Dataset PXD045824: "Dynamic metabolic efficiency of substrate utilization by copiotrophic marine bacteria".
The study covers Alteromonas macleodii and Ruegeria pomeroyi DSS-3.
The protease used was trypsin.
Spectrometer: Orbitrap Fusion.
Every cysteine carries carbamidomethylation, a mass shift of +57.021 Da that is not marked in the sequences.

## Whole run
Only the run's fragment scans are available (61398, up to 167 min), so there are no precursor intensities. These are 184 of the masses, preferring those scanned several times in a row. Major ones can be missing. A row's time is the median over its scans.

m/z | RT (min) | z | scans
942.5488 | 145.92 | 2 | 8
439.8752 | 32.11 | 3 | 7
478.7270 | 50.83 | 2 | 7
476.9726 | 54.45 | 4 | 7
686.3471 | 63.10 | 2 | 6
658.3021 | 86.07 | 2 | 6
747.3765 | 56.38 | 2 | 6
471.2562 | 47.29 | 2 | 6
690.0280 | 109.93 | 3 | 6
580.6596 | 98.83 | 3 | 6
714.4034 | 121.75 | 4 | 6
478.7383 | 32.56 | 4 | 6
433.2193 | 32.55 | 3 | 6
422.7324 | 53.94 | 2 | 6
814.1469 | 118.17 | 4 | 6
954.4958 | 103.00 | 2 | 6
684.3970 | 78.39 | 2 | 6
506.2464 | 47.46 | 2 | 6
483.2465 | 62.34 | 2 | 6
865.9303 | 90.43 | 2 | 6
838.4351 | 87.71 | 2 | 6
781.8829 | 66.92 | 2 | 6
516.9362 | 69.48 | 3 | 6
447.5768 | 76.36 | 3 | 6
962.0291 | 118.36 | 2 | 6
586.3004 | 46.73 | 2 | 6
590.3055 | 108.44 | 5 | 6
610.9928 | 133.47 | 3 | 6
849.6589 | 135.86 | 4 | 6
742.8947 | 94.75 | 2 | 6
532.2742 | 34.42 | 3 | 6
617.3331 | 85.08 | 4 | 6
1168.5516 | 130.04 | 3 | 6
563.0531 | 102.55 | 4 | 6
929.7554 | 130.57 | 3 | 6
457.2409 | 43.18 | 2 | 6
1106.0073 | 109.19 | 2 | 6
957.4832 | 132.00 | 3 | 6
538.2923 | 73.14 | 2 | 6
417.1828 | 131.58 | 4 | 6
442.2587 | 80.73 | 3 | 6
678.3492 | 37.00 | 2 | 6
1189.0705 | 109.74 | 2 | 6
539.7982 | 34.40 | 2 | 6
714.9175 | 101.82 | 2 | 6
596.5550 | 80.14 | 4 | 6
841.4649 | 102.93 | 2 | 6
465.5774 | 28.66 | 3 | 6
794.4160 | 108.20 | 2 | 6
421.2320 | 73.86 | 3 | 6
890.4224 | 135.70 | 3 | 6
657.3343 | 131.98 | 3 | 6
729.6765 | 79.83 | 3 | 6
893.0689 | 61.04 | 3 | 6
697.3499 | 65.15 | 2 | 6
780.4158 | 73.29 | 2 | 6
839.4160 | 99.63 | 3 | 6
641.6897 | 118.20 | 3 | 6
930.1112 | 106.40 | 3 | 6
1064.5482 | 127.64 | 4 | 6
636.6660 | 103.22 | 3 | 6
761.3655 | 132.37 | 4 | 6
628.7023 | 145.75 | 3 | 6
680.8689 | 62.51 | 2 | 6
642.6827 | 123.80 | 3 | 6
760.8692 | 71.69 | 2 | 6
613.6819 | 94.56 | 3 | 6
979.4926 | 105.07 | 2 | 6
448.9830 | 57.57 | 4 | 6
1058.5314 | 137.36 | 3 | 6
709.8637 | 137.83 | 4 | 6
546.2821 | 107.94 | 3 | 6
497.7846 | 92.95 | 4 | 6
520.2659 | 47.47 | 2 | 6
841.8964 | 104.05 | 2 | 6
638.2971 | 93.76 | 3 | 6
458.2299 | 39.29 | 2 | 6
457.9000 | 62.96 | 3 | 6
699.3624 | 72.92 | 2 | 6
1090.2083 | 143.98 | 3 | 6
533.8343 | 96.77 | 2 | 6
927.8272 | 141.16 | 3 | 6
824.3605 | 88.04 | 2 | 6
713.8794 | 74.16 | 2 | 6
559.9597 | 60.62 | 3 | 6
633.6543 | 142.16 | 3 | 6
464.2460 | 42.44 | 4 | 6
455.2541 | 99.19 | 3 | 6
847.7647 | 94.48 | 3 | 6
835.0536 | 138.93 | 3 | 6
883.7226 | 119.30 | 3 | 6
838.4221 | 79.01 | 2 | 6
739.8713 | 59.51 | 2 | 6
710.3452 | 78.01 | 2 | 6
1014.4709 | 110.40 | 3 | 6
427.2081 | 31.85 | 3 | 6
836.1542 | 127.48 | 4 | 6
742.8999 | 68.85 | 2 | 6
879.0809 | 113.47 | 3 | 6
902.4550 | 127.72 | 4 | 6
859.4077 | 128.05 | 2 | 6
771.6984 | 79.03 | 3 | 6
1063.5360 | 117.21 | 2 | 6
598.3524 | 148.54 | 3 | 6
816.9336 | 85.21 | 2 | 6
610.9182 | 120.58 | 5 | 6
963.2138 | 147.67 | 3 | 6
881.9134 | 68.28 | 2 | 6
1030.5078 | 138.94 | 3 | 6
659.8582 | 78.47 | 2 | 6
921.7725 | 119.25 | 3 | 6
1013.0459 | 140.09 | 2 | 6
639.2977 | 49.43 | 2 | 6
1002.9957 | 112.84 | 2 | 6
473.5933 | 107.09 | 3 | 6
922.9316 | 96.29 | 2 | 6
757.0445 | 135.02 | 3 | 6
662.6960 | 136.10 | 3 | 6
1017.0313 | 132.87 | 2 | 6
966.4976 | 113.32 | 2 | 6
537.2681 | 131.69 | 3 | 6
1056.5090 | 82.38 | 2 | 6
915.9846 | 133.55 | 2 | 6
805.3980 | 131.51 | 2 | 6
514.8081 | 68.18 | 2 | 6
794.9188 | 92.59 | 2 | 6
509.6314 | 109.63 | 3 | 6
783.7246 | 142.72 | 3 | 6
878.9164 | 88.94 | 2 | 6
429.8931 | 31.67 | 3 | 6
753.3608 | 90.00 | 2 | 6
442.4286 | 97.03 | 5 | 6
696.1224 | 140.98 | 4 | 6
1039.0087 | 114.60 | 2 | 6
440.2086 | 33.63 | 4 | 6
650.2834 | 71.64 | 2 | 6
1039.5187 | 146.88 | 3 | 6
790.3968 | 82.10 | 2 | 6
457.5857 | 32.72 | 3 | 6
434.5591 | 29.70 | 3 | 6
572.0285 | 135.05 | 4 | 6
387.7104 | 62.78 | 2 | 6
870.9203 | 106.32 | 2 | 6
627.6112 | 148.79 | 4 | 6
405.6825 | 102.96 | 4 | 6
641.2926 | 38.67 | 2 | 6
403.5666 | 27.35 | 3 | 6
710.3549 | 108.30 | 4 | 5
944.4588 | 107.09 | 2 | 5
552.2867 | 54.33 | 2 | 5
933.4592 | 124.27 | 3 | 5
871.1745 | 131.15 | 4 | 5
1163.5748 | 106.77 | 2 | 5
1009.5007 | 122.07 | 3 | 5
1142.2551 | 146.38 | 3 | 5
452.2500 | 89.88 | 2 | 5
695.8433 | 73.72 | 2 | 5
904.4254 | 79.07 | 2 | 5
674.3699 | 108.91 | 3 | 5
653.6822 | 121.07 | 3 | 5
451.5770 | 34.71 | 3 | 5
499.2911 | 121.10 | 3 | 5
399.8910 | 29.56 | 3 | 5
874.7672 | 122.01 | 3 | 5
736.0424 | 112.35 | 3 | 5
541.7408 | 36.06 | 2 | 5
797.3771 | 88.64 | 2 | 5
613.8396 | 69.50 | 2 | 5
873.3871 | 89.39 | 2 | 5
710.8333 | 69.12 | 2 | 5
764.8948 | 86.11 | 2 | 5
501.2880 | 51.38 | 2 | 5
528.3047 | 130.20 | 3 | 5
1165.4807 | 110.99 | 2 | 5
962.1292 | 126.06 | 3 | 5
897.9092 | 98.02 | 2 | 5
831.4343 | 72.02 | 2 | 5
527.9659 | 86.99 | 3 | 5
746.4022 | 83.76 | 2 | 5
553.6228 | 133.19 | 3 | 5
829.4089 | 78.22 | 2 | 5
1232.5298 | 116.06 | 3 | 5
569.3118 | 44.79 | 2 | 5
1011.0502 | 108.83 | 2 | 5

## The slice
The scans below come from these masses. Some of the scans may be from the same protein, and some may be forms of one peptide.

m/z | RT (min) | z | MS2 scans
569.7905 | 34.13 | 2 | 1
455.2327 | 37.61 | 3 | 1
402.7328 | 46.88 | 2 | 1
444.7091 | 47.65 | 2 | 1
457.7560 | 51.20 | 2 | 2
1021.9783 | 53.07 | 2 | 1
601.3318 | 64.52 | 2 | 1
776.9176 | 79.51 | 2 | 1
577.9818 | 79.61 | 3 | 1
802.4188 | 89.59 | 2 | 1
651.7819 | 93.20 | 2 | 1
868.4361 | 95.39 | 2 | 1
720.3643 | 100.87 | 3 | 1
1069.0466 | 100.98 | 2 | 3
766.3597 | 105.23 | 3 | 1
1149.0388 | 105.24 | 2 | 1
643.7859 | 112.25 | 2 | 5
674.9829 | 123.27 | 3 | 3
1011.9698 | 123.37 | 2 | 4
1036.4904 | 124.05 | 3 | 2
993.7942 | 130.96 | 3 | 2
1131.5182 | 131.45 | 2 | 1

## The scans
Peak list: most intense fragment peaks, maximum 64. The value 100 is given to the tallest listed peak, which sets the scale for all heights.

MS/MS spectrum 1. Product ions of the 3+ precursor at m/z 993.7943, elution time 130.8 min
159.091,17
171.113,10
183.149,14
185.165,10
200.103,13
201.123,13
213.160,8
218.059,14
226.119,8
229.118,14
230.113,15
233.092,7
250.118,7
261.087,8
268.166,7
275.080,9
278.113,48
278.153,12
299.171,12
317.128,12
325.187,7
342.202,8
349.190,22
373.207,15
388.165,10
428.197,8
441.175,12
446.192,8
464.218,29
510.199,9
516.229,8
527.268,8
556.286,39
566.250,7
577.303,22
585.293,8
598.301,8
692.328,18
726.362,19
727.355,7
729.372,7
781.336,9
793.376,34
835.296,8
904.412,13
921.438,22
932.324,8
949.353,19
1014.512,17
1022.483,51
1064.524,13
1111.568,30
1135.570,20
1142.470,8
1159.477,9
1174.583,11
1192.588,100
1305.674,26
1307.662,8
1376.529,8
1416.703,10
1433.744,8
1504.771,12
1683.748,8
Peaks accounted for: y_2 +MK = 278.153, y_3 +A = 349.190, y_4 +D = 464.218, y_5 +I = 577.303, y_6 +D = 692.328, y_7 +T = 793.376, y_8 +Q = 921.438, y_9 +T = 1022.483, y_10 +L = 1135.570, y_11 +G = 1192.588, y_12 +I = 1305.674, y_13 +Q = 1433.744, y_14 +A = 1504.771, b_2 +YN = 278.113, b_3 +Y = 441.175, b_6 +SFC = 835.296, b_7 +N = 949.353, b_9 +PI = 1159.477, b_11 +GC = 1376.529, y_8-NH3 = 904.412, y_11-H2O = 1174.583, y_13-NH3 = 1416.703, y_20-NH3(2+) = 1064.524, b_2-NH3 = 261.087, b_4-H2O = 510.199, b_7-NH3 = 932.324, b_9-NH3 = 1142.470, a_2 = 250.118, internal-IG = 171.113, internal-AQ = 200.103, internal-DI-CO = 201.123, internal-GC = 218.059, internal-DI = 229.118, internal-TQ = 230.113, internal-PIG = 268.166, internal-CN = 275.080, internal-VAQ = 299.171, internal-GCV = 317.128, internal-NPI = 325.187, internal-GCVA = 388.165, internal-PIGC = 428.197, internal-TQTD = 446.192, internal-PIGCV = 527.268, internal-PIGCVA = 598.301
Match: YNYSFCNPIGCVAQIGLTQTDIDAMK (99%)
From: Invasion associated family protein (SPO1933, Q5LS37)

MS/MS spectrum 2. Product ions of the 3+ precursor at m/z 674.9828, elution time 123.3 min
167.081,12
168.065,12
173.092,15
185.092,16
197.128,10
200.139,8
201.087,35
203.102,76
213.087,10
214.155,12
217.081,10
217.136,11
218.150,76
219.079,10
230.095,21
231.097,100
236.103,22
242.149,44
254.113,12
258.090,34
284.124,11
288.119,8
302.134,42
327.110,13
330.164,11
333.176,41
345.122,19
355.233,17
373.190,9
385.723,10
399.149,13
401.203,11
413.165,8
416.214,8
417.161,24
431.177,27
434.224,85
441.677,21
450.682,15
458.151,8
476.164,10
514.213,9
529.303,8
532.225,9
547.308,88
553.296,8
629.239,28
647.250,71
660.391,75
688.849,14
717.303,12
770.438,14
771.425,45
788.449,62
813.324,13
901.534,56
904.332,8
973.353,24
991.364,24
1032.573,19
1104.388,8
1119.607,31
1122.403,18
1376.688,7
Peaks accounted for: y_2 +AK = 218.150, y_3 +D = 333.176, y_4 +T = 434.224, y_5 +L = 547.308, y_6 +I = 660.391, y_7 +Q = 788.449, y_8 +L = 901.534, y_9 +M = 1032.573, y_10 +S = 1119.607, y_12 +PC = 1376.688, y_12(2+) = 688.849, b_2 +TE = 231.097, b_3 +A = 302.134, b_4 +E = 431.177, b_5 +T = 532.225, b_6 +D = 647.250, b_8 +PC = 904.332, b_9 +S = 991.364, b_10 +M = 1122.403, y_2-H2O = 200.139, y_4-H2O = 416.214, y_7-H2O = 770.438, y_7-NH3 = 771.425, y_7-H2O(2+) = 385.723, b_2-H2O = 213.087, b_3-H2O = 284.124, b_4-H2O = 413.165, b_5-H2O = 514.213, b_6-H2O = 629.239, b_9-H2O = 973.353, b_10-H2O = 1104.388, a_2 = 203.102, internal-EA-CO = 173.092, internal-EA = 201.087, internal-LQ-CO = 214.155, internal-TD = 217.081, internal-SM = 219.079, internal-PC-CO = 230.095, internal-LQ = 242.149, internal-PC = 258.090, internal-TDA = 288.119, internal-PCS-H2O = 327.110, internal-LTD = 330.164, internal-PCS = 345.122, internal-LQI = 355.233, internal-MLQ = 373.190, internal-LTDA = 401.203, internal-AETD = 417.161, internal-PCSM = 476.164, internal-PCSMLQ = 717.303
Match: TEAETDPCSMLQILTDAK (99%)
From: Invasion associated family protein (SPO1933, Q5LS37)

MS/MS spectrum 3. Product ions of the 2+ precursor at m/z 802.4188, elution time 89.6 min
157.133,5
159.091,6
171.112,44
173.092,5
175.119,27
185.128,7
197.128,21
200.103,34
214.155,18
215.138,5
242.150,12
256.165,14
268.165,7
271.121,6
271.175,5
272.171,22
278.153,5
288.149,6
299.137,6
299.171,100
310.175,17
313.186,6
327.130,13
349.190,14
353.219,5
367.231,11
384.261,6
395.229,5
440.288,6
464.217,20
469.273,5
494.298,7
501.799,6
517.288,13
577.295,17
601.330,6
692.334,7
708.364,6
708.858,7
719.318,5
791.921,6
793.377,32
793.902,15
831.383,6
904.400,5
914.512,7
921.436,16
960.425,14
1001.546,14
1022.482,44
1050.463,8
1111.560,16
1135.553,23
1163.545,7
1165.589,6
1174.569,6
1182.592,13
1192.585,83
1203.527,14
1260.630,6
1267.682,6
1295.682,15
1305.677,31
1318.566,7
Relative to scan 1, this peptide measures about 1375.54 Da lighter. The peaks in common include scan 1's y_5, y_6, y_7, y_8, y_9, y_10, y_11 and y_12.
Peaks accounted for: y_2 +MK = 278.153, y_3 +A = 349.190, y_4 +D = 464.217, y_5 +I = 577.295, y_6 +D = 692.334, y_7 +T = 793.377, y_8 +Q = 921.436, y_9 +T = 1022.482, y_10 +L = 1135.553, y_11 +G = 1192.585, y_12 +I = 1305.677, b_2 +VA = 171.112, b_3 +Q = 299.171, b_5 +IG = 469.273, y_8-NH3 = 904.400, y_11-H2O = 1174.569, y_13-H2O(2+) = 708.364, y_13-NH3(2+) = 708.858, b_4-NH3 = 395.229, a_3 = 271.175, prec-NH3(2+) = 793.902, internal-LT-H2O = 197.128, internal-AQ = 200.103, internal-QI-CO = 214.155, internal-LT = 215.138, internal-QI = 242.150, internal-AQI = 313.186
Match: VAQIGLTQTDIDAMK (99%)
From: Invasion associated family protein (SPO1933, Q5LS37)

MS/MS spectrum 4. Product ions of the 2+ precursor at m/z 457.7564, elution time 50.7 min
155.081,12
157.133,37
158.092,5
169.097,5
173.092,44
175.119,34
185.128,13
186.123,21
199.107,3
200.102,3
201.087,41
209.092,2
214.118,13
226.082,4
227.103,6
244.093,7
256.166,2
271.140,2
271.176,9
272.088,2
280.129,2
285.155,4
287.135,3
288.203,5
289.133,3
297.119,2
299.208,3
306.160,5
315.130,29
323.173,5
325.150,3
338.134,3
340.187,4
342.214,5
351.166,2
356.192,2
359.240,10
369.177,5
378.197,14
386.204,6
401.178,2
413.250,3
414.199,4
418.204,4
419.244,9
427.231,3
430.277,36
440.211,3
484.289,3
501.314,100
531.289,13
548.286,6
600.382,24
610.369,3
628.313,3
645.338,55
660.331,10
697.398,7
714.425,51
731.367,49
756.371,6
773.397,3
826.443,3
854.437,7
Peaks accounted for: y_1 +R = 175.119, y_2 +I = 288.203, y_3 +A = 359.240, y_4 +A = 430.277, y_5 +A = 501.314, y_6 +V = 600.382, y_7 +N = 714.425, b_2 +AE = 201.087, b_3 +N = 315.130, b_4 +V = 414.199, y_1-NH3 = 158.092, y_2-NH3 = 271.176, y_3-NH3 = 342.214, y_4-NH3 = 413.250, y_5-NH3 = 484.289, y_7-NH3 = 697.398, y_8-NH3 = 826.443, b_3-H2O = 297.119, a_2 = 173.092, a_3 = 287.135, a_4 = 386.204, internal-AI-CO = 157.133, internal-AI = 185.128, internal-NV-CO = 186.123, internal-NV = 214.118, internal-EN-H2O = 226.082, internal-EN = 244.093, internal-AAI = 256.166, internal-NVA = 285.155, internal-NVAA = 356.192
Match: AENVAAAIR (99%)
From: PA14 domain-containing protein (SPO3611, Q5LMF2)
Likely co-fragmented peptide: AAQPELMR [z=2] - b_3 = 271.140, y_2 = 306.160, y_3 = 419.244, y_4 = 548.286, y_5 = 645.338, y_6 = 773.397

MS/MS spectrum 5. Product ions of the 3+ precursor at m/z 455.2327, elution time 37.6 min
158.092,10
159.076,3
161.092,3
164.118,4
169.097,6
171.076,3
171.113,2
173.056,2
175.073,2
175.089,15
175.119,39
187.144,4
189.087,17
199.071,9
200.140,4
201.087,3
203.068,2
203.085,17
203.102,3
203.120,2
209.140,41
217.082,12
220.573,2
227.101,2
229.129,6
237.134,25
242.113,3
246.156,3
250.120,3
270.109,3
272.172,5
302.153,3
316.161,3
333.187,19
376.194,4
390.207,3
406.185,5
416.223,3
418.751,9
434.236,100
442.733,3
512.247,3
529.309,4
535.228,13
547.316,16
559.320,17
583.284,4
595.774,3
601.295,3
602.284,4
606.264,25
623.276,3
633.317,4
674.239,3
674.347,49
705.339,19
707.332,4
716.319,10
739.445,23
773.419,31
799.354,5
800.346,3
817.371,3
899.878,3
Peaks accounted for: y_1 +R = 175.119, y_2 +A = 246.156, y_3 +S = 333.187, y_4 +T = 434.236, y_5 +L = 547.316, b_2 +DT = 217.082, b_6 = 602.284, b_7 +N = 716.319, b_8 +T = 817.371, y_1-NH3 = 158.092, y_2-NH3 = 229.129, y_3-NH3 = 316.161, y_4-H2O = 416.223, y_5-H2O = 529.309, b_2-H2O = 199.071, b_3-H2O = 270.109, b_8-H2O = 799.354, b_8-NH3 = 800.346, a_2 = 189.087, internal-SA = 159.076, internal-AK = 200.140
Match: DTAKGENTLTSAR (99%)
From: PA14 domain-containing protein (SPO3611, Q5LMF2)
Likely co-fragmented peptide: AMVAEACR [z=2] - b_2 = 203.085, b_3 = 302.153, y_3 = 406.185, y_4 = 535.228, y_5 = 606.264, y_6 = 705.339

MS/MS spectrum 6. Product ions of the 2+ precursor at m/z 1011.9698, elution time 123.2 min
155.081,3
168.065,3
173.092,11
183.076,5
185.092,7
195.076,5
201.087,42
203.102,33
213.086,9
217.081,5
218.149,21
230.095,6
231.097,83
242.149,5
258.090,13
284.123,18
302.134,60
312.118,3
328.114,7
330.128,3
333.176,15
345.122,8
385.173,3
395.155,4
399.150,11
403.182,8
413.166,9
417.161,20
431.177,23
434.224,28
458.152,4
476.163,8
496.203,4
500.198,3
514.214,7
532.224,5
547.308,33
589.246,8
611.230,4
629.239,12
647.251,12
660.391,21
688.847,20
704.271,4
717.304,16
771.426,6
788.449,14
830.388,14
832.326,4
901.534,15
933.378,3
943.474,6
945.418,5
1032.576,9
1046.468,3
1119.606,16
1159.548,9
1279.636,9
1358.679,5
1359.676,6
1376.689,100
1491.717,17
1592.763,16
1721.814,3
Same neutral mass as scan 2, at another charge and at about the same time. The peaks in common include that scan's y_5, y_6, y_7, y_8, y_9, y_10, y_12 and y_12(2+).
Peaks accounted for: y_2 +AK = 218.149, y_3 +D = 333.176, y_4 +T = 434.224, y_5 +L = 547.308, y_6 +I = 660.391, y_7 +Q = 788.449, y_8 +L = 901.534, y_9 +M = 1032.576, y_10 +S = 1119.606, y_11 +C = 1279.636, y_12 +P = 1376.689, y_12(2+) = 688.847, y_13 +D = 1491.717, y_14 +T = 1592.763, y_15 +E = 1721.814, b_2 +TE = 231.097, b_3 +A = 302.134, b_4 +E = 431.177, b_5 +T = 532.224, b_6 +D = 647.251, y_7-NH3 = 771.426, y_12-H2O = 1358.679, b_2-H2O = 213.086, b_3-H2O = 284.123, b_4-H2O = 413.166, b_5-H2O = 514.214, b_6-H2O = 629.239, a_2 = 203.102, a_4 = 403.182, internal-EA-CO = 173.092, internal-EA-H2O = 183.076, internal-EA = 201.087, internal-TD = 217.081, internal-PC-CO = 230.095, internal-LQ = 242.149, internal-PC = 258.090, internal-EAE-H2O = 312.118, internal-EAE = 330.128, internal-PCS = 345.122, internal-AETD = 417.161, internal-PCSM = 476.163, internal-PCSML = 589.246, internal-PCSMLQ = 717.304, y_12-H2O isotope = 1359.676
Match: TEAETDPCSMLQILTDAK (99%)
From: Invasion associated family protein (SPO1933, Q5LS37)

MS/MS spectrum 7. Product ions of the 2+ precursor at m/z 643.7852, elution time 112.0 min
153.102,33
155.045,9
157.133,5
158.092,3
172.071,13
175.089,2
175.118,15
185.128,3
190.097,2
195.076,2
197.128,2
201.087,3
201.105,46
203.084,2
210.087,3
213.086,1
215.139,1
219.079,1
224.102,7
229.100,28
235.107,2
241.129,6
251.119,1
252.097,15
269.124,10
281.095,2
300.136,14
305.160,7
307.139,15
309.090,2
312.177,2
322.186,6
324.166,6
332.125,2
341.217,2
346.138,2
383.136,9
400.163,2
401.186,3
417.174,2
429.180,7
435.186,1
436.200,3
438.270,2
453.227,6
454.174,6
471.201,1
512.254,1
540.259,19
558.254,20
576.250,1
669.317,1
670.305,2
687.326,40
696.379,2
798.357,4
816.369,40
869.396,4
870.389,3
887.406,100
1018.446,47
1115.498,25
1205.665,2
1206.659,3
Peaks accounted for: y_1 +R = 175.118, y_2 +F = 322.186, y_3 +M = 453.227, y_4 +S = 540.259, y_5 +F = 687.326, y_6 +E = 816.369, y_7 +A = 887.406, y_8 +M = 1018.446, y_9 +P = 1115.498, y_9(2+) = 558.254, b_2 +GN = 172.071, b_3 +P = 269.124, b_4 +M = 400.163, b_5 +A = 471.201, y_1-NH3 = 158.092, y_2-NH3 = 305.160, y_3-NH3 = 436.200, y_5-H2O = 669.317, y_5-NH3 = 670.305, y_6-H2O = 798.357, y_7-H2O = 869.396, b_2-NH3 = 155.045, b_3-NH3 = 252.097, b_4-NH3 = 383.136, b_5-NH3 = 454.174, a_3 = 241.129, internal-MA-CO = 175.089, internal-AE = 201.087, internal-PM-CO = 201.105, internal-MA = 203.084, internal-SM = 219.079, internal-PM = 229.100, internal-FS = 235.107, internal-PMA = 300.136, internal-MAE = 332.125, internal-PMAE = 429.180, internal-AEFS = 435.186, internal-PMAEF = 576.250
Match: GNPMAEFSMFR (99%)
From: Invasion associated family protein (SPO1933, Q5LS37)

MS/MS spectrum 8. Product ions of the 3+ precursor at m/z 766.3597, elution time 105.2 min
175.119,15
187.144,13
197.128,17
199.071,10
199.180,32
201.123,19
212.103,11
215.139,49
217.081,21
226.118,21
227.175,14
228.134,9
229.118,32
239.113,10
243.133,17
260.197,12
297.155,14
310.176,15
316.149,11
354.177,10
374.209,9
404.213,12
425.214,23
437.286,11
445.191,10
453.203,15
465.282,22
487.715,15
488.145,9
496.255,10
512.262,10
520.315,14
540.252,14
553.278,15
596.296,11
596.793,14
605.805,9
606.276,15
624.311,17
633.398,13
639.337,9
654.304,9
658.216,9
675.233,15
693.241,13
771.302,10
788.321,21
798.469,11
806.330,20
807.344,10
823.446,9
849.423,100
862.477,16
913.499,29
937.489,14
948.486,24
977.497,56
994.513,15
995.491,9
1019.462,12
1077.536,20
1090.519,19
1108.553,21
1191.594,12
Peaks accounted for: y_2 +YK = 310.176, y_3 +W = 496.255, y_4 +G = 553.278, y_5 +A = 624.311, y_7 +PQ = 849.423, y_7(2+) = 425.214, y_8 +V = 948.486, y_9 +E = 1077.536, b_6 = 693.241, b_7 +I = 806.330, b_2-H2O = 212.103, b_4-NH3 = 488.145, b_6-H2O = 675.233, b_7-H2O = 788.321, internal-PQA = 297.155, internal-VSE = 316.149, internal-PQAG = 354.177, internal-SEVE = 445.191, internal-PQAGW = 540.252
Match: QTCDSTIVSEVEVPQAGWYK (90%)
From: PA14 domain-containing protein (SPO3611, Q5LMF2)
Likely co-fragmented peptide: IITHPNFNGNTLDNDIM(ox)LIK [z=3] - b_2 = 227.175, y_2 = 260.197, b_4 = 465.282, y_4 = 520.315, y_5 = 633.398, b_7 = 823.446, b_8 = 937.489, y_8 = 977.497, b_9 = 994.513, b_10 = 1108.553

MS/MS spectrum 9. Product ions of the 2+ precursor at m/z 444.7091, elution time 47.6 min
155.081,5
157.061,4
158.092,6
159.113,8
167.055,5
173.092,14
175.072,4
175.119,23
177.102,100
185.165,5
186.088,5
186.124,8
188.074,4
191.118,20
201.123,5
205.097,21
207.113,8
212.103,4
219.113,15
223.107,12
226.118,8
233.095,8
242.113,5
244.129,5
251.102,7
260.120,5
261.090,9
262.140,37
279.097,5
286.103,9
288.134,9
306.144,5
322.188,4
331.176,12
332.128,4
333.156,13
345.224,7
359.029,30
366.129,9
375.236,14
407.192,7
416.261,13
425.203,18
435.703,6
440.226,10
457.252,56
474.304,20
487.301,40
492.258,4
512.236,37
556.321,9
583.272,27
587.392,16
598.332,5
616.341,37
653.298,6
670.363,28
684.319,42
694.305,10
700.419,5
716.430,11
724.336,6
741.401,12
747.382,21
Peaks accounted for: y_2 +DK = 262.140, y_3 +Y = 425.203, y_4 +S = 512.236, y_5 +A = 583.272, y_6 +T = 684.319, b_2 +GF = 205.097, b_3 +T = 306.144, y_2-H2O = 244.129, y_3-H2O = 407.192, b_3-H2O = 288.134, a_2 = 177.102, prec-H2O(2+) = 435.703, internal-SYD = 366.129
Match: GFTASYDK (99%)
From: Invasion associated family protein (SPO1933, Q5LS37)
Likely co-fragmented peptide: AAMEAAGIR [z=2] - y_1 = 175.119, y_3 = 345.224, y_4 = 416.261, y_5 = 487.301, y_6 = 616.341, y_7 = 747.382

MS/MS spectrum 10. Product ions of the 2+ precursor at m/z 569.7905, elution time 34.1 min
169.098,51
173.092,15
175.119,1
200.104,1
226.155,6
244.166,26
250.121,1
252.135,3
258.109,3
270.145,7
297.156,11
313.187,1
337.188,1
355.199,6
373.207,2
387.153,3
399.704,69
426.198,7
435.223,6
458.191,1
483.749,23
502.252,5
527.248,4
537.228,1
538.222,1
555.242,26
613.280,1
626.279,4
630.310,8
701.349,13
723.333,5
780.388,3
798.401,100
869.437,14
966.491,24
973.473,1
Peaks accounted for: y_2 +PK = 244.166, y_3 +E = 373.207, y_4 +E = 502.252, y_5 +Q = 630.310, y_6 +A = 701.349, y_7 +P = 798.401, y_7(2+) = 399.704, y_8 +A = 869.437, y_8(2+) = 435.223, y_9 +P = 966.491, y_9(2+) = 483.749, b_2 +TA = 173.092, b_3 +P = 270.145, y_2-H2O = 226.155, y_3-H2O = 355.199, y_5-NH3 = 613.280, y_7-H2O = 780.388, b_3-H2O = 252.135, internal-AP = 169.098, internal-AQ = 200.104, internal-QE = 258.109, internal-PAQ = 297.156, internal-APAP = 337.188, internal-QEE = 387.153, internal-PAQE = 426.198, internal-AQEE = 458.191, internal-PAQEE = 555.242
Match: TAPAPAQEEPK (99%)
From: Invasion associated family protein (SPO1933, Q5LS37)

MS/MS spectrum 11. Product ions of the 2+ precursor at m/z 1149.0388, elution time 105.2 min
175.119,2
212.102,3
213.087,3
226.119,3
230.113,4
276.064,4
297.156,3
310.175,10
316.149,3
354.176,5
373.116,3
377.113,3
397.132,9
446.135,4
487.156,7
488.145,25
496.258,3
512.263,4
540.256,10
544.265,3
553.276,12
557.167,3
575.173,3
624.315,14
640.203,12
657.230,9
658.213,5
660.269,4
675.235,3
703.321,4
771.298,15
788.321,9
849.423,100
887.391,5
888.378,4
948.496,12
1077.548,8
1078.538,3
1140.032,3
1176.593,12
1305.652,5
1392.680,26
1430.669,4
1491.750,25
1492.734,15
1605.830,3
Same neutral mass as scan 8, at another charge and at about the same time. Recurring here: that scan's y_2, y_3, y_4, y_5, y_7, y_8 and y_9.
Peaks accounted for: y_2 +YK = 310.175, y_3 +W = 496.258, y_4 +G = 553.276, y_5 +A = 624.315, y_7 +PQ = 849.423, y_8 +V = 948.496, y_9 +E = 1077.548, y_10 +V = 1176.593, y_11 +E = 1305.652, y_12 +S = 1392.680, y_13 +V = 1491.750, b_2 +QT = 230.113, b_2-H2O = 212.102, b_2-NH3 = 213.087, b_3-NH3 = 373.116, b_4-H2O = 487.156, b_4-NH3 = 488.145, b_5-NH3 = 575.173, b_6-H2O = 675.235, b_7-H2O = 788.321, b_8-H2O = 887.391, b_8-NH3 = 888.378, b_13-H2O = 1430.669, prec-H2O(2+) = 1140.032, internal-PQ = 226.119, internal-CD = 276.064, internal-PQA = 297.156, internal-VSE = 316.149, internal-PQAG = 354.176, internal-TCD = 377.113, internal-PQAGW = 540.256, internal-PQAGWY = 703.321
Match: QTCDSTIVSEVEVPQAGWYK (99%)
From: PA14 domain-containing protein (SPO3611, Q5LMF2)

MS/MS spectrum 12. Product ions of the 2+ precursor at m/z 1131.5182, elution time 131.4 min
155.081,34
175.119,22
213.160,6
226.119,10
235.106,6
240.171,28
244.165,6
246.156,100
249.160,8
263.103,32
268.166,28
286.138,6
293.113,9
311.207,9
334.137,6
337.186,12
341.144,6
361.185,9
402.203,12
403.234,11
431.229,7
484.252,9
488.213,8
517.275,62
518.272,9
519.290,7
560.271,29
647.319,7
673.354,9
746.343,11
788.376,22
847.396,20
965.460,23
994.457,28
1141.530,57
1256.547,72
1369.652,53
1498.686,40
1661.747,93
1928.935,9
Peaks accounted for: y_1 +R = 175.119, y_2 +A = 246.156, y_3 +D = 361.185, y_5 +GV = 517.275, y_7 +ND = 746.343, y_8 +T = 847.396, y_9 +F = 994.457, y_10 +F = 1141.530, y_11 +D = 1256.547, y_12 +I = 1369.652, y_13 +E = 1498.686, y_14 +Y = 1661.747, y_17 +PGI = 1928.935, b_2 +FD = 263.103, b_3 +A = 334.137, b_5 +PG = 488.213, a_2 = 235.106, internal-PG = 155.081, internal-APG = 226.119, internal-PGI = 268.166, internal-VDA = 286.138, internal-YE = 293.113, internal-DAPG = 341.144, internal-PGIY = 431.229, internal-PGIYE = 560.271, internal-PGIYEI = 673.354
Match: FDAPGIYEIDFFTNDGVDAR (99%)
From: PA14 domain-containing protein (SPO3611, Q5LMF2)

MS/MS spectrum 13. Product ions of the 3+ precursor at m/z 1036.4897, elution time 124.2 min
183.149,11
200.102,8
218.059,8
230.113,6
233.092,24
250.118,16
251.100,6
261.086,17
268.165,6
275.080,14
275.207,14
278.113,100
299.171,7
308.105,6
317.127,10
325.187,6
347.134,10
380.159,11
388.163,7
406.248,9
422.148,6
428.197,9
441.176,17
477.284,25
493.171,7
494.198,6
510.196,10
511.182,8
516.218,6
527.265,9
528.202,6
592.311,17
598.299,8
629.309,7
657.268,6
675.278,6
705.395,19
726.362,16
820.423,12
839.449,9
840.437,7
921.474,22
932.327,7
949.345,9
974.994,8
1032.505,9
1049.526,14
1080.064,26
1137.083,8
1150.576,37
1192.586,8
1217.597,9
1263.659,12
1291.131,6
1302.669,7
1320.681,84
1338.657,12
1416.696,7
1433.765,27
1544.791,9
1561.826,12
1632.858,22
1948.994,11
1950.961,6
Relative to scan 1, this peptide measures about 128.09 Da heavier. Recurring here: that scan's b_2, b_3 and b_7. Shifted by that mass: that scan's y_2 to 406.248 (y_3 here), y_3 to 477.284 (y_4 here), y_4 to 592.311 (y_5 here), y_5 to 705.395 (y_6 here), y_6 to 820.423 (y_7 here).
Peaks accounted for: y_2 +KK = 275.207, y_3 +M = 406.248, y_4 +A = 477.284, y_5 +D = 592.311, y_6 +I = 705.395, y_7 +D = 820.423, y_8 +T = 921.474, y_9 +Q = 1049.526, y_10 +T = 1150.576, y_11 +L = 1263.659, y_12 +G = 1320.681, y_13 +I = 1433.765, y_14 +Q = 1561.826, y_15 +A = 1632.858, y_18 +GCV = 1948.994, y_18(2+) = 974.994, y_20(2+) +PI = 1080.064, y_21(2+) +N = 1137.083, b_2 +YN = 278.113, b_3 +Y = 441.176, b_5 +SF = 675.278, b_7 +CN = 949.345, y_9-NH3 = 1032.505, y_12-H2O = 1302.669, y_14-NH3 = 1544.791, b_2-NH3 = 261.086, b_4-H2O = 510.196, b_4-NH3 = 511.182, b_5-H2O = 657.268, b_7-NH3 = 932.327, a_2 = 250.118, internal-AQ = 200.102, internal-GC = 218.059, internal-TQ = 230.113, internal-YS-H2O = 233.092, internal-YS = 251.100, internal-PIG = 268.165, internal-CN = 275.080, internal-VAQ = 299.171, internal-FC = 308.105, internal-GCV = 317.127, internal-NPI = 325.187, internal-GCVA = 388.163, internal-FCN = 422.148, internal-PIGC = 428.197, internal-PIGCV = 527.265, internal-PIGCVA = 598.299
Match: YNYSFCNPIGCVAQIGLTQTDIDAMKK (99%)
From: Invasion associated family protein (SPO1933, Q5LS37)

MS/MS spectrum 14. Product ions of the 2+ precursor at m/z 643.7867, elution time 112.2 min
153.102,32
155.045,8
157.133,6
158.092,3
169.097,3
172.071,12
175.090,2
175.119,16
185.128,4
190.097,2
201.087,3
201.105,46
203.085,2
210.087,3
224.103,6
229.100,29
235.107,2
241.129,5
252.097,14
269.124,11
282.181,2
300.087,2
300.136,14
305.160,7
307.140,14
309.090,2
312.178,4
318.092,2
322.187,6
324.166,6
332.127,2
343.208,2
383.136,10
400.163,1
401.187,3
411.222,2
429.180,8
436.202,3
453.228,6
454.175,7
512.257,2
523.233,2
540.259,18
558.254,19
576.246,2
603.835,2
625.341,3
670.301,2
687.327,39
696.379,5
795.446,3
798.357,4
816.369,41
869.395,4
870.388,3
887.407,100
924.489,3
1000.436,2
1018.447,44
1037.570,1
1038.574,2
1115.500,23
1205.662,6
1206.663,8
Same precursor as scan 7 and at about the same time. Shared peaks include scan 7's y_3, y_4, y_5, y_6, y_7, y_8, y_9 and y_9(2+).
Peaks accounted for: y_1 +R = 175.119, y_2 +F = 322.187, y_3 +M = 453.228, y_4 +S = 540.259, y_5 +F = 687.327, y_6 +E = 816.369, y_7 +A = 887.407, y_8 +M = 1018.447, y_9 +P = 1115.500, y_9(2+) = 558.254, b_2 +GN = 172.071, b_3 +P = 269.124, b_4 +M = 400.163, y_1-NH3 = 158.092, y_2-NH3 = 305.160, y_3-NH3 = 436.202, y_4-NH3 = 523.233, y_5-NH3 = 670.301, y_6-H2O = 798.357, y_7-H2O = 869.395, y_7-NH3 = 870.388, y_8-H2O = 1000.436, b_2-NH3 = 155.045, b_3-NH3 = 252.097, b_4-NH3 = 383.136, b_5-NH3 = 454.175, a_3 = 241.129, internal-MA-CO = 175.090, internal-AE = 201.087, internal-PM-CO = 201.105, internal-MA = 203.085, internal-PM = 229.100, internal-FS = 235.107, internal-PMA = 300.136, internal-MAE = 332.127, internal-PMAE = 429.180, internal-PMAEF = 576.246
Match: GNPMAEFSMFR (99%)
From: Invasion associated family protein (SPO1933, Q5LS37)

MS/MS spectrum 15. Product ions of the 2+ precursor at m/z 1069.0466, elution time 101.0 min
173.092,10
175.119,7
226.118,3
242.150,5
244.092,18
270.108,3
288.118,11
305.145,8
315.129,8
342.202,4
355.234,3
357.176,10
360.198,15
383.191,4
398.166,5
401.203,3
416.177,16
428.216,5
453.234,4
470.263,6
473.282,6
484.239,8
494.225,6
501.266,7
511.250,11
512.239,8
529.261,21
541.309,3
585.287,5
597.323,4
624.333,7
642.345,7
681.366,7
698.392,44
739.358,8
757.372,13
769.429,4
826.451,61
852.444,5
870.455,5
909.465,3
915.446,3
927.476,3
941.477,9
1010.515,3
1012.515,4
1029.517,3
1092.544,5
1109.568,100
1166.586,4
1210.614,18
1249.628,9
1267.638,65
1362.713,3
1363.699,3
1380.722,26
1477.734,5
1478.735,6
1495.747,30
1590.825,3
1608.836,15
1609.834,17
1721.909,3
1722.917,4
Peaks accounted for: y_1 +R = 175.119, y_3 +GQ = 360.198, y_4 +L = 473.282, y_6 +PQ = 698.392, y_7 +A = 769.429, y_8 +G = 826.451, y_9 +D = 941.477, y_10 +A = 1012.515, y_11 +P = 1109.568, y_12 +T = 1210.614, y_13 +G = 1267.638, y_14 +L = 1380.722, y_15 +D = 1495.747, y_16 +L = 1608.836, y_17 +L = 1721.909, b_2 +TA = 173.092, b_3 +D = 288.118, b_4 +Q = 416.177, b_5 +L = 529.261, b_6 +L = 642.345, b_7 +D = 757.372, b_8 +L = 870.455, b_9 +G = 927.476, y_6-NH3 = 681.366, y_11-NH3 = 1092.544, y_13-H2O = 1249.628, y_14-H2O = 1362.713, y_14-NH3 = 1363.699, y_15-H2O = 1477.734, y_16-H2O = 1590.825, b_3-H2O = 270.108, b_4-H2O = 398.166, b_5-H2O = 511.250, b_5-NH3 = 512.239, b_6-H2O = 624.333, b_7-H2O = 739.358, b_8-H2O = 852.444, b_9-H2O = 909.465, b_10-H2O = 1010.515, a_5 = 501.266, internal-PQ = 226.118, internal-QL = 242.150, internal-DQ = 244.092, internal-ADQ = 315.129, internal-LLD = 342.202, internal-QLL = 355.234, internal-DQL = 357.176, internal-ADQL = 428.216, internal-DQLL = 470.263, y_15-H2O isotope = 1478.735, y_16 isotope = 1609.834, y_17 isotope = 1722.917
Match: TADQLLDLGTPADGAPQLGQR (99%)
From: Invasion associated family protein (SPO1933, Q5LS37)

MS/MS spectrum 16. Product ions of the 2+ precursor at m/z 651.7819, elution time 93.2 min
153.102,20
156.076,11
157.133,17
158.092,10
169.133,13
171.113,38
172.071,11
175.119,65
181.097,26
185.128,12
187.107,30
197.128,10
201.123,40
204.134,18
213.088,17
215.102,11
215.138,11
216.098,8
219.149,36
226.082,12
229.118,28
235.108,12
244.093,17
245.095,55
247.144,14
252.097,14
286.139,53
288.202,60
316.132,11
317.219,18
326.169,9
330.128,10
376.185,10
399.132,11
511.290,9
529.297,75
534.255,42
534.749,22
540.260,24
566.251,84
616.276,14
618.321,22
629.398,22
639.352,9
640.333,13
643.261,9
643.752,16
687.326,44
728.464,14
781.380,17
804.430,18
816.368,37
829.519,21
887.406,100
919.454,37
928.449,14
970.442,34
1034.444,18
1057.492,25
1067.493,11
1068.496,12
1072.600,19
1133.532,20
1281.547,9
Against scan 14, the neutral mass is about 15.99 Da heavier. Shared peaks include scan 14's b_2, y_1, y_4, y_5, y_6 and y_7. Moved by the same mass, divided by the ion's charge: that scan's y_8 to 1034.444, y_9(2+) to 566.251.
Peaks accounted for: y_1 +R = 175.119, y_4 +SMF = 540.260, y_5 +F = 687.326, y_6 +E = 816.368, y_7 +A = 887.406, y_8 +M(ox) = 1034.444, y_9(2+) +P = 566.251, b_2 +GN = 172.071, y_1-NH3 = 158.092, y_8-CH4SO = 970.442, y_9-CH4SO = 1067.493, y_9-CH4SO(2+) = 534.255, b_3-NH3 = 252.097, b_4-NH3 = 399.132, internal-PM(ox)A = 316.132, y_9-CH4SO isotope = 1068.496
Match: GNPM(ox)AEFSMFR (99%)
From: Invasion associated family protein (SPO1933, Q5LS37)
Likely co-fragmented peptide: FVEFYGTGLDR [z=2] - b_2 = 247.144, b_3 = 376.185, y_6 = 618.321, y_7 = 781.380, y_8 = 928.449, y_9 = 1057.492

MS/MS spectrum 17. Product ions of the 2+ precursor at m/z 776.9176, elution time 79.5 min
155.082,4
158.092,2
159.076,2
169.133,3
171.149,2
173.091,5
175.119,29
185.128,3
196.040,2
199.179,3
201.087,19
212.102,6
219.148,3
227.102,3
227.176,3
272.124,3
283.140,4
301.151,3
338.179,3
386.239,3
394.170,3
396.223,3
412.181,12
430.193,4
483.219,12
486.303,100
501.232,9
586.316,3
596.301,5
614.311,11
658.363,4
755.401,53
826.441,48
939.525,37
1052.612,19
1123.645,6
Peaks accounted for: y_1 +R = 175.119, y_4 +PTI = 486.303, y_7 +PGD = 755.401, y_8 +A = 826.441, y_9 +I = 939.525, y_10 +L = 1052.612, y_11 +A = 1123.645, b_2 +AE = 201.087, b_3 +A = 272.124, b_5 +GT = 430.193, b_6 +A = 501.232, b_7 +L = 614.311, y_1-NH3 = 158.092, b_5-H2O = 412.181, b_6-H2O = 483.219, b_7-H2O = 596.301, a_2 = 173.091, a_7 = 586.316, internal-PG = 155.082, internal-GT = 159.076, internal-AL = 185.128, internal-LI-CO = 199.179, internal-LI = 227.176, internal-AGTA = 301.151
Match: AEAGTALIAPGDPTIR (99%)
From: Molybdopterin-guanine dinucleotide biosynthesis protein B (mobB, Q5LX90)

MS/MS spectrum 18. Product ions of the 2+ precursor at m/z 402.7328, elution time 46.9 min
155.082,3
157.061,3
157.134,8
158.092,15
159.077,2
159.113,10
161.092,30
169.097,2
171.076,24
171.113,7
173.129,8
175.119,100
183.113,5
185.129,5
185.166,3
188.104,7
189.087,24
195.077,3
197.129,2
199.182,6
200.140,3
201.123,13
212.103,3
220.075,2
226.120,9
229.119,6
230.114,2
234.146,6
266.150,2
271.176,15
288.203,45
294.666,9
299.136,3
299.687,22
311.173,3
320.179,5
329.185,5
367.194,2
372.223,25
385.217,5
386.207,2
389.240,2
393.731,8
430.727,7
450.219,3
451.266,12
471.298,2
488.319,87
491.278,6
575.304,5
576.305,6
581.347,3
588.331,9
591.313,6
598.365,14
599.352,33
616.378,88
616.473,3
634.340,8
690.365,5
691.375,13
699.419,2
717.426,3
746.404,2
Peaks accounted for: y_1 +R = 175.119, y_2 +L = 288.203, y_4 +SL = 488.319, y_5 +Q = 616.378, y_6 +T = 717.426, b_2 +ST = 189.087, y_1-NH3 = 158.092, y_2-NH3 = 271.176, y_4-NH3 = 471.298, y_5-H2O = 598.365, y_5-NH3 = 599.352, y_5-H2O(2+) = 299.687, y_6-H2O = 699.419, b_2-H2O = 171.076, b_3-H2O = 299.136, a_2 = 161.092, prec-H2O(2+) = 393.731, internal-SL-CO = 173.129, internal-SL-H2O = 183.113, internal-SL = 201.123, internal-TQ-H2O = 212.103, internal-TQ = 230.114
Match: STQSLLR (99%)
From: Adenylate/guanylate cyclase (SPO0751, Q5LVF1)

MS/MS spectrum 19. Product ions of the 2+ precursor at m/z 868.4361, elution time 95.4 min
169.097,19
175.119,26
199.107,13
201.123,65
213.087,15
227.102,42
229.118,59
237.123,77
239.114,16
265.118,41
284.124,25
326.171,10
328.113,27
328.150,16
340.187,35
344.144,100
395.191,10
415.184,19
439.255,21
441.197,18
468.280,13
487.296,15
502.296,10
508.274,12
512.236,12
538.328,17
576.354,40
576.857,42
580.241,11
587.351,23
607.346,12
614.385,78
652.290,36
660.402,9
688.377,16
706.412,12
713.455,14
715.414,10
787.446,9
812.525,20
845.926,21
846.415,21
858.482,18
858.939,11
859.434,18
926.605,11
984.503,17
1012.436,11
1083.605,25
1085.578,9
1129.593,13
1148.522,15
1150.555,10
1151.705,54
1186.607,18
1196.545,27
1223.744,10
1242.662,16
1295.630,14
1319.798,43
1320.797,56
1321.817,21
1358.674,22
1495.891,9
Peaks accounted for: y_5 = 502.296, y_6 +W = 688.377, y_7 +V = 787.446, y_8 +A = 858.482, y_11 +PSS = 1129.593, y_12 +G = 1186.607, y_14 +GD = 1358.674, b_2 +TY = 265.118, a_2 = 237.123, prec-H2O(2+) = 859.434
Match: TYLGDGPSSAVWNGAIK (99%)
From: Adenylate/guanylate cyclase (SPO0751, Q5LVF1)
Likely co-fragmented peptide: DLDAPAPEIVVPELKK [z=2] - b_2 = 229.118, b_3 = 344.144, b_4 = 415.184, b_5 = 512.236, y_5 = 614.385, y_6 = 713.455, y_7 = 812.525, y_10 = 1151.705, y_12 = 1319.798

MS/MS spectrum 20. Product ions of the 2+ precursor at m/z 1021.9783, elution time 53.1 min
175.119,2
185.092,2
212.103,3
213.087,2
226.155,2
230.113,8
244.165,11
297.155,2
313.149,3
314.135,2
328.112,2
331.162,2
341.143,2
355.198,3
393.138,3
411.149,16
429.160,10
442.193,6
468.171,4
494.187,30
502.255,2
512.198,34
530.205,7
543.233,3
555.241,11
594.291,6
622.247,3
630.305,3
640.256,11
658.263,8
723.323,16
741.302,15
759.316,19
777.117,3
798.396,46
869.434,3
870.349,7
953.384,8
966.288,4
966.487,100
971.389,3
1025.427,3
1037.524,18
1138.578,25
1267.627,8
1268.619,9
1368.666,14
Relative to scan 10, the neutral mass is about 904.38 Da heavier. Shared peaks include that scan's y_2, y_4, y_5, y_7, y_8 and y_9.
Peaks accounted for: y_2 +PK = 244.165, y_4 +EE = 502.255, y_5 +Q = 630.305, y_7 +PA = 798.396, y_8 +A = 869.434, y_9 +P = 966.487, y_10 +A = 1037.524, y_11 +T = 1138.578, y_12 +E = 1267.627, y_13 +T = 1368.666, y_2-H2O = 226.155, y_3-H2O = 355.198, b_3-NH3 = 328.112, b_4-NH3 = 429.160, b_5-NH3 = 530.205, b_6-NH3 = 658.263, b_7-NH3 = 759.316, internal-TQ-H2O = 212.103, internal-TQ = 230.113, internal-PAQ = 297.155, internal-TTQ-H2O = 313.149, internal-TTQ = 331.162, internal-PAQEE = 555.241, internal-PAPAQE = 594.291
Match: QDTTTQTETAPAPAQEEPK (85%) / QTDTTQTETAPAPAQEEPK (10%)
From: Invasion associated family protein (SPO1933, Q5LS37)

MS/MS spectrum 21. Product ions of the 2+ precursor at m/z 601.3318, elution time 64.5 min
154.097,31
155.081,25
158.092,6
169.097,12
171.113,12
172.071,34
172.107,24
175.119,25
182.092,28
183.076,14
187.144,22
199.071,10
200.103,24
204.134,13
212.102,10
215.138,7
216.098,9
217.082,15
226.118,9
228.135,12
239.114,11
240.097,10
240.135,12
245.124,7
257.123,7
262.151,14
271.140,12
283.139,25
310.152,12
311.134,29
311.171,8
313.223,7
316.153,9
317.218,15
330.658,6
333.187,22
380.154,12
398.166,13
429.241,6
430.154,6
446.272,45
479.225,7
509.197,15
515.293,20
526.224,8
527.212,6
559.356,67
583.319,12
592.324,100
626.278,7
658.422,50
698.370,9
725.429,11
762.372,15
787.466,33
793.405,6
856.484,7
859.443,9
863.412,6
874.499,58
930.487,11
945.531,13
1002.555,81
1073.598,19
Peaks accounted for: y_1 +R = 175.119, y_2 +S = 262.151, y_3 +A = 333.187, y_4 +L = 446.272, y_5 +I = 559.356, y_6 +V = 658.422, y_7 +E = 787.466, y_8 +S = 874.499, y_9 +A = 945.531, y_10 +G = 1002.555, y_11 +A = 1073.598, b_2 +QA = 200.103, b_3 +G = 257.123, y_1-NH3 = 158.092, y_2-NH3 = 245.124, y_4-NH3 = 429.241, y_8-H2O = 856.484, b_2-H2O = 182.092, b_2-NH3 = 183.076, b_3-H2O = 239.114, b_3-NH3 = 240.097, b_4-H2O = 310.152, b_4-NH3 = 311.134, b_5-NH3 = 398.166, b_6-H2O = 526.224, b_6-NH3 = 527.212, b_7-NH3 = 626.278, a_2 = 172.107, prec-H2O(2+) = 592.324, internal-SE-H2O = 199.071, internal-GAS = 216.098, internal-SE = 217.082
Match: QAGASEVILASR (99%)
From: Molybdopterin-guanine dinucleotide biosynthesis protein B (mobB, Q5LX90)

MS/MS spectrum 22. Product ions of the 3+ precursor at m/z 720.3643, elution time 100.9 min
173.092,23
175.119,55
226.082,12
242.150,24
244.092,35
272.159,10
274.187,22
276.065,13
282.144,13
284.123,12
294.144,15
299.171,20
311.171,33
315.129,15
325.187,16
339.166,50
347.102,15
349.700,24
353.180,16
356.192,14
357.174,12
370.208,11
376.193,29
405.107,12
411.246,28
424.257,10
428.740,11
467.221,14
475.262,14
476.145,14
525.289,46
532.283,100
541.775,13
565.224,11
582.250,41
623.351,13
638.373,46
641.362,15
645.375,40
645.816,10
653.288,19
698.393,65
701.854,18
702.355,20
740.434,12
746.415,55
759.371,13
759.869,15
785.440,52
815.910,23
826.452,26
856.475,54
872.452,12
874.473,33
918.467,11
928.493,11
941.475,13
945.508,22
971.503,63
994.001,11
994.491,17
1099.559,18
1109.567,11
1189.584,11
Peaks accounted for: y_1 +R = 175.119, y_6 = 698.393, y_6(2+) = 349.700, y_8 +GA = 826.452, y_9 +D = 941.475, y_11 +PA = 1109.567, y_15(2+) = 759.371, y_16(2+) +L = 815.910, y_17(2+) +L = 872.452, y_19(2+) +DQ = 994.001, b_2 +TA = 173.092, y_15(2+) isotope = 759.869
Match: TADQLLDLGTPADGAPQLGQR with a sodium ion in place of a proton (+21.982 Da) (unlocalised) (40%)
From: Invasion associated family protein (SPO1933, Q5LS37), if the peptide is right

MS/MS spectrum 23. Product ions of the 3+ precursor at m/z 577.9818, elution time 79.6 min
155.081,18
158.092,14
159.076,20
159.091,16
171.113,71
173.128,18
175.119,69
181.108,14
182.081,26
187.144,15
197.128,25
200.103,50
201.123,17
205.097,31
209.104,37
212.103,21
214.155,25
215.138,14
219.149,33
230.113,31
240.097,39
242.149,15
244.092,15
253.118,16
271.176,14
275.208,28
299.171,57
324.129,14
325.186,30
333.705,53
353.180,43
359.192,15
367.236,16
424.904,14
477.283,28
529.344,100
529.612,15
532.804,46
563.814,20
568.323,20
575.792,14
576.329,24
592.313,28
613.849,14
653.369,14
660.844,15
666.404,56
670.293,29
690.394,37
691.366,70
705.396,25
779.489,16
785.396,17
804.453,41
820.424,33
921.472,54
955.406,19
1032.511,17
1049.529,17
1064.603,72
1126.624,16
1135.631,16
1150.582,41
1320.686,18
Against scan 3, this peptide measures about 128.10 Da heavier. Shared peaks include scan 3's b_2 and b_3. Moved by the same mass: that scan's y_3 to 477.283 (y_4 here), y_4 to 592.313 (y_5 here), y_5 to 705.396 (y_6 here), y_6 to 820.424 (y_7 here), y_7 to 921.472 (y_8 here).
Peaks accounted for: y_2 +KK = 275.208, y_4 +AM = 477.283, y_5 +D = 592.313, y_6 +I = 705.396, y_7 +D = 820.424, y_8 +T = 921.472, y_9 +Q = 1049.529, y_10 +T = 1150.582, y_10(2+) = 575.792, y_12 +GL = 1320.686, y_12(2+) = 660.844, b_2 +VA = 171.113, b_3 +Q = 299.171, y_9-NH3 = 1032.511, a_3 = 271.176
Match: VAQIGLTQTDIDAMKK (99%)
From: Invasion associated family protein (SPO1933, Q5LS37)

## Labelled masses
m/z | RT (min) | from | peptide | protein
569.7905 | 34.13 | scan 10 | TAPAPAQEEPK | Invasion associated family protein (Q5LS37)
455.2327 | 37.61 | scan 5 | DTAKGENTLTSAR | PA14 domain-containing protein (Q5LMF2)
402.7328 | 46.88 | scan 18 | STQSLLR | Adenylate/guanylate cyclase (Q5LVF1)
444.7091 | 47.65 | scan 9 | GFTASYDK | Invasion associated family protein (Q5LS37)
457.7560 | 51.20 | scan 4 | AENVAAAIR | PA14 domain-containing protein (Q5LMF2)
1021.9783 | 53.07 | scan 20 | QDTTTQTETAPAPAQEEPK | Invasion associated family protein (Q5LS37)
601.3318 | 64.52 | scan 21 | QAGASEVILASR | mobB
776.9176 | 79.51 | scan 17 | AEAGTALIAPGDPTIR | mobB
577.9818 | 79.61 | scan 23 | VAQIGLTQTDIDAMKK | Invasion associated family protein (Q5LS37)
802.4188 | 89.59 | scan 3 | VAQIGLTQTDIDAMK | Invasion associated family protein (Q5LS37)
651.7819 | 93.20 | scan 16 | GNPM(ox)AEFSMFR | Invasion associated family protein (Q5LS37)
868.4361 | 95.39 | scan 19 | TYLGDGPSSAVWNGAIK | Adenylate/guanylate cyclase (Q5LVF1)
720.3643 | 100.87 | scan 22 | TADQLLDLGTPADGAPQLGQR, carrying a sodium ion in place of a proton (+21.982 Da) at an undetermined site (only a guess) | Invasion associated family protein (Q5LS37), if the peptide is right
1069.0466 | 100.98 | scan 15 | TADQLLDLGTPADGAPQLGQR | Invasion associated family protein (Q5LS37)
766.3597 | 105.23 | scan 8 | QTCDSTIVSEVEVPQAGWYK | PA14 domain-containing protein (Q5LMF2)
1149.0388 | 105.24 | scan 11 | QTCDSTIVSEVEVPQAGWYK | PA14 domain-containing protein (Q5LMF2)
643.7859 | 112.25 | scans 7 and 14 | GNPMAEFSMFR | Invasion associated family protein (Q5LS37)
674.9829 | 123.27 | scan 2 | TEAETDPCSMLQILTDAK | Invasion associated family protein (Q5LS37)
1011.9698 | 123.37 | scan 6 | TEAETDPCSMLQILTDAK | Invasion associated family protein (Q5LS37)
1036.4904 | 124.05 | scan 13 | YNYSFCNPIGCVAQIGLTQTDIDAMKK | Invasion associated family protein (Q5LS37)
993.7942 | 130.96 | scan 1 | YNYSFCNPIGCVAQIGLTQTDIDAMK | Invasion associated family protein (Q5LS37)
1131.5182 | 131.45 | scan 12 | FDAPGIYEIDFFTNDGVDAR | PA14 domain-containing protein (Q5LMF2)

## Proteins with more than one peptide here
- Scans 1, 2, 3, 6, 7, 9, 10, 13, 14, 15, 16, 20 and 23: 10 peptides of Invasion associated family protein (SPO1933, Q5LS37). These scans cover residues 38-77, 93-121, 158-184 and 210-217 of its 224 residues. Scan 22 may belong here too.
- Scans 4, 5, 8, 11 and 12: 4 peptides of PA14 domain-containing protein (SPO3611, Q5LMF2). These scans cover residues 81-102, 107-126 and 139-158 of its 193 residues.
- Scans 17 and 21: 2 peptides of Molybdopterin-guanine dinucleotide biosynthesis protein B (mobB, Q5LX90). These scans cover residues 56-67 and 115-130 of its 163 residues.
- Scans 18 and 19: 2 peptides of Adenylate/guanylate cyclase (SPO0751, Q5LVF1). These scans cover residues 174-197 of its 390 residues.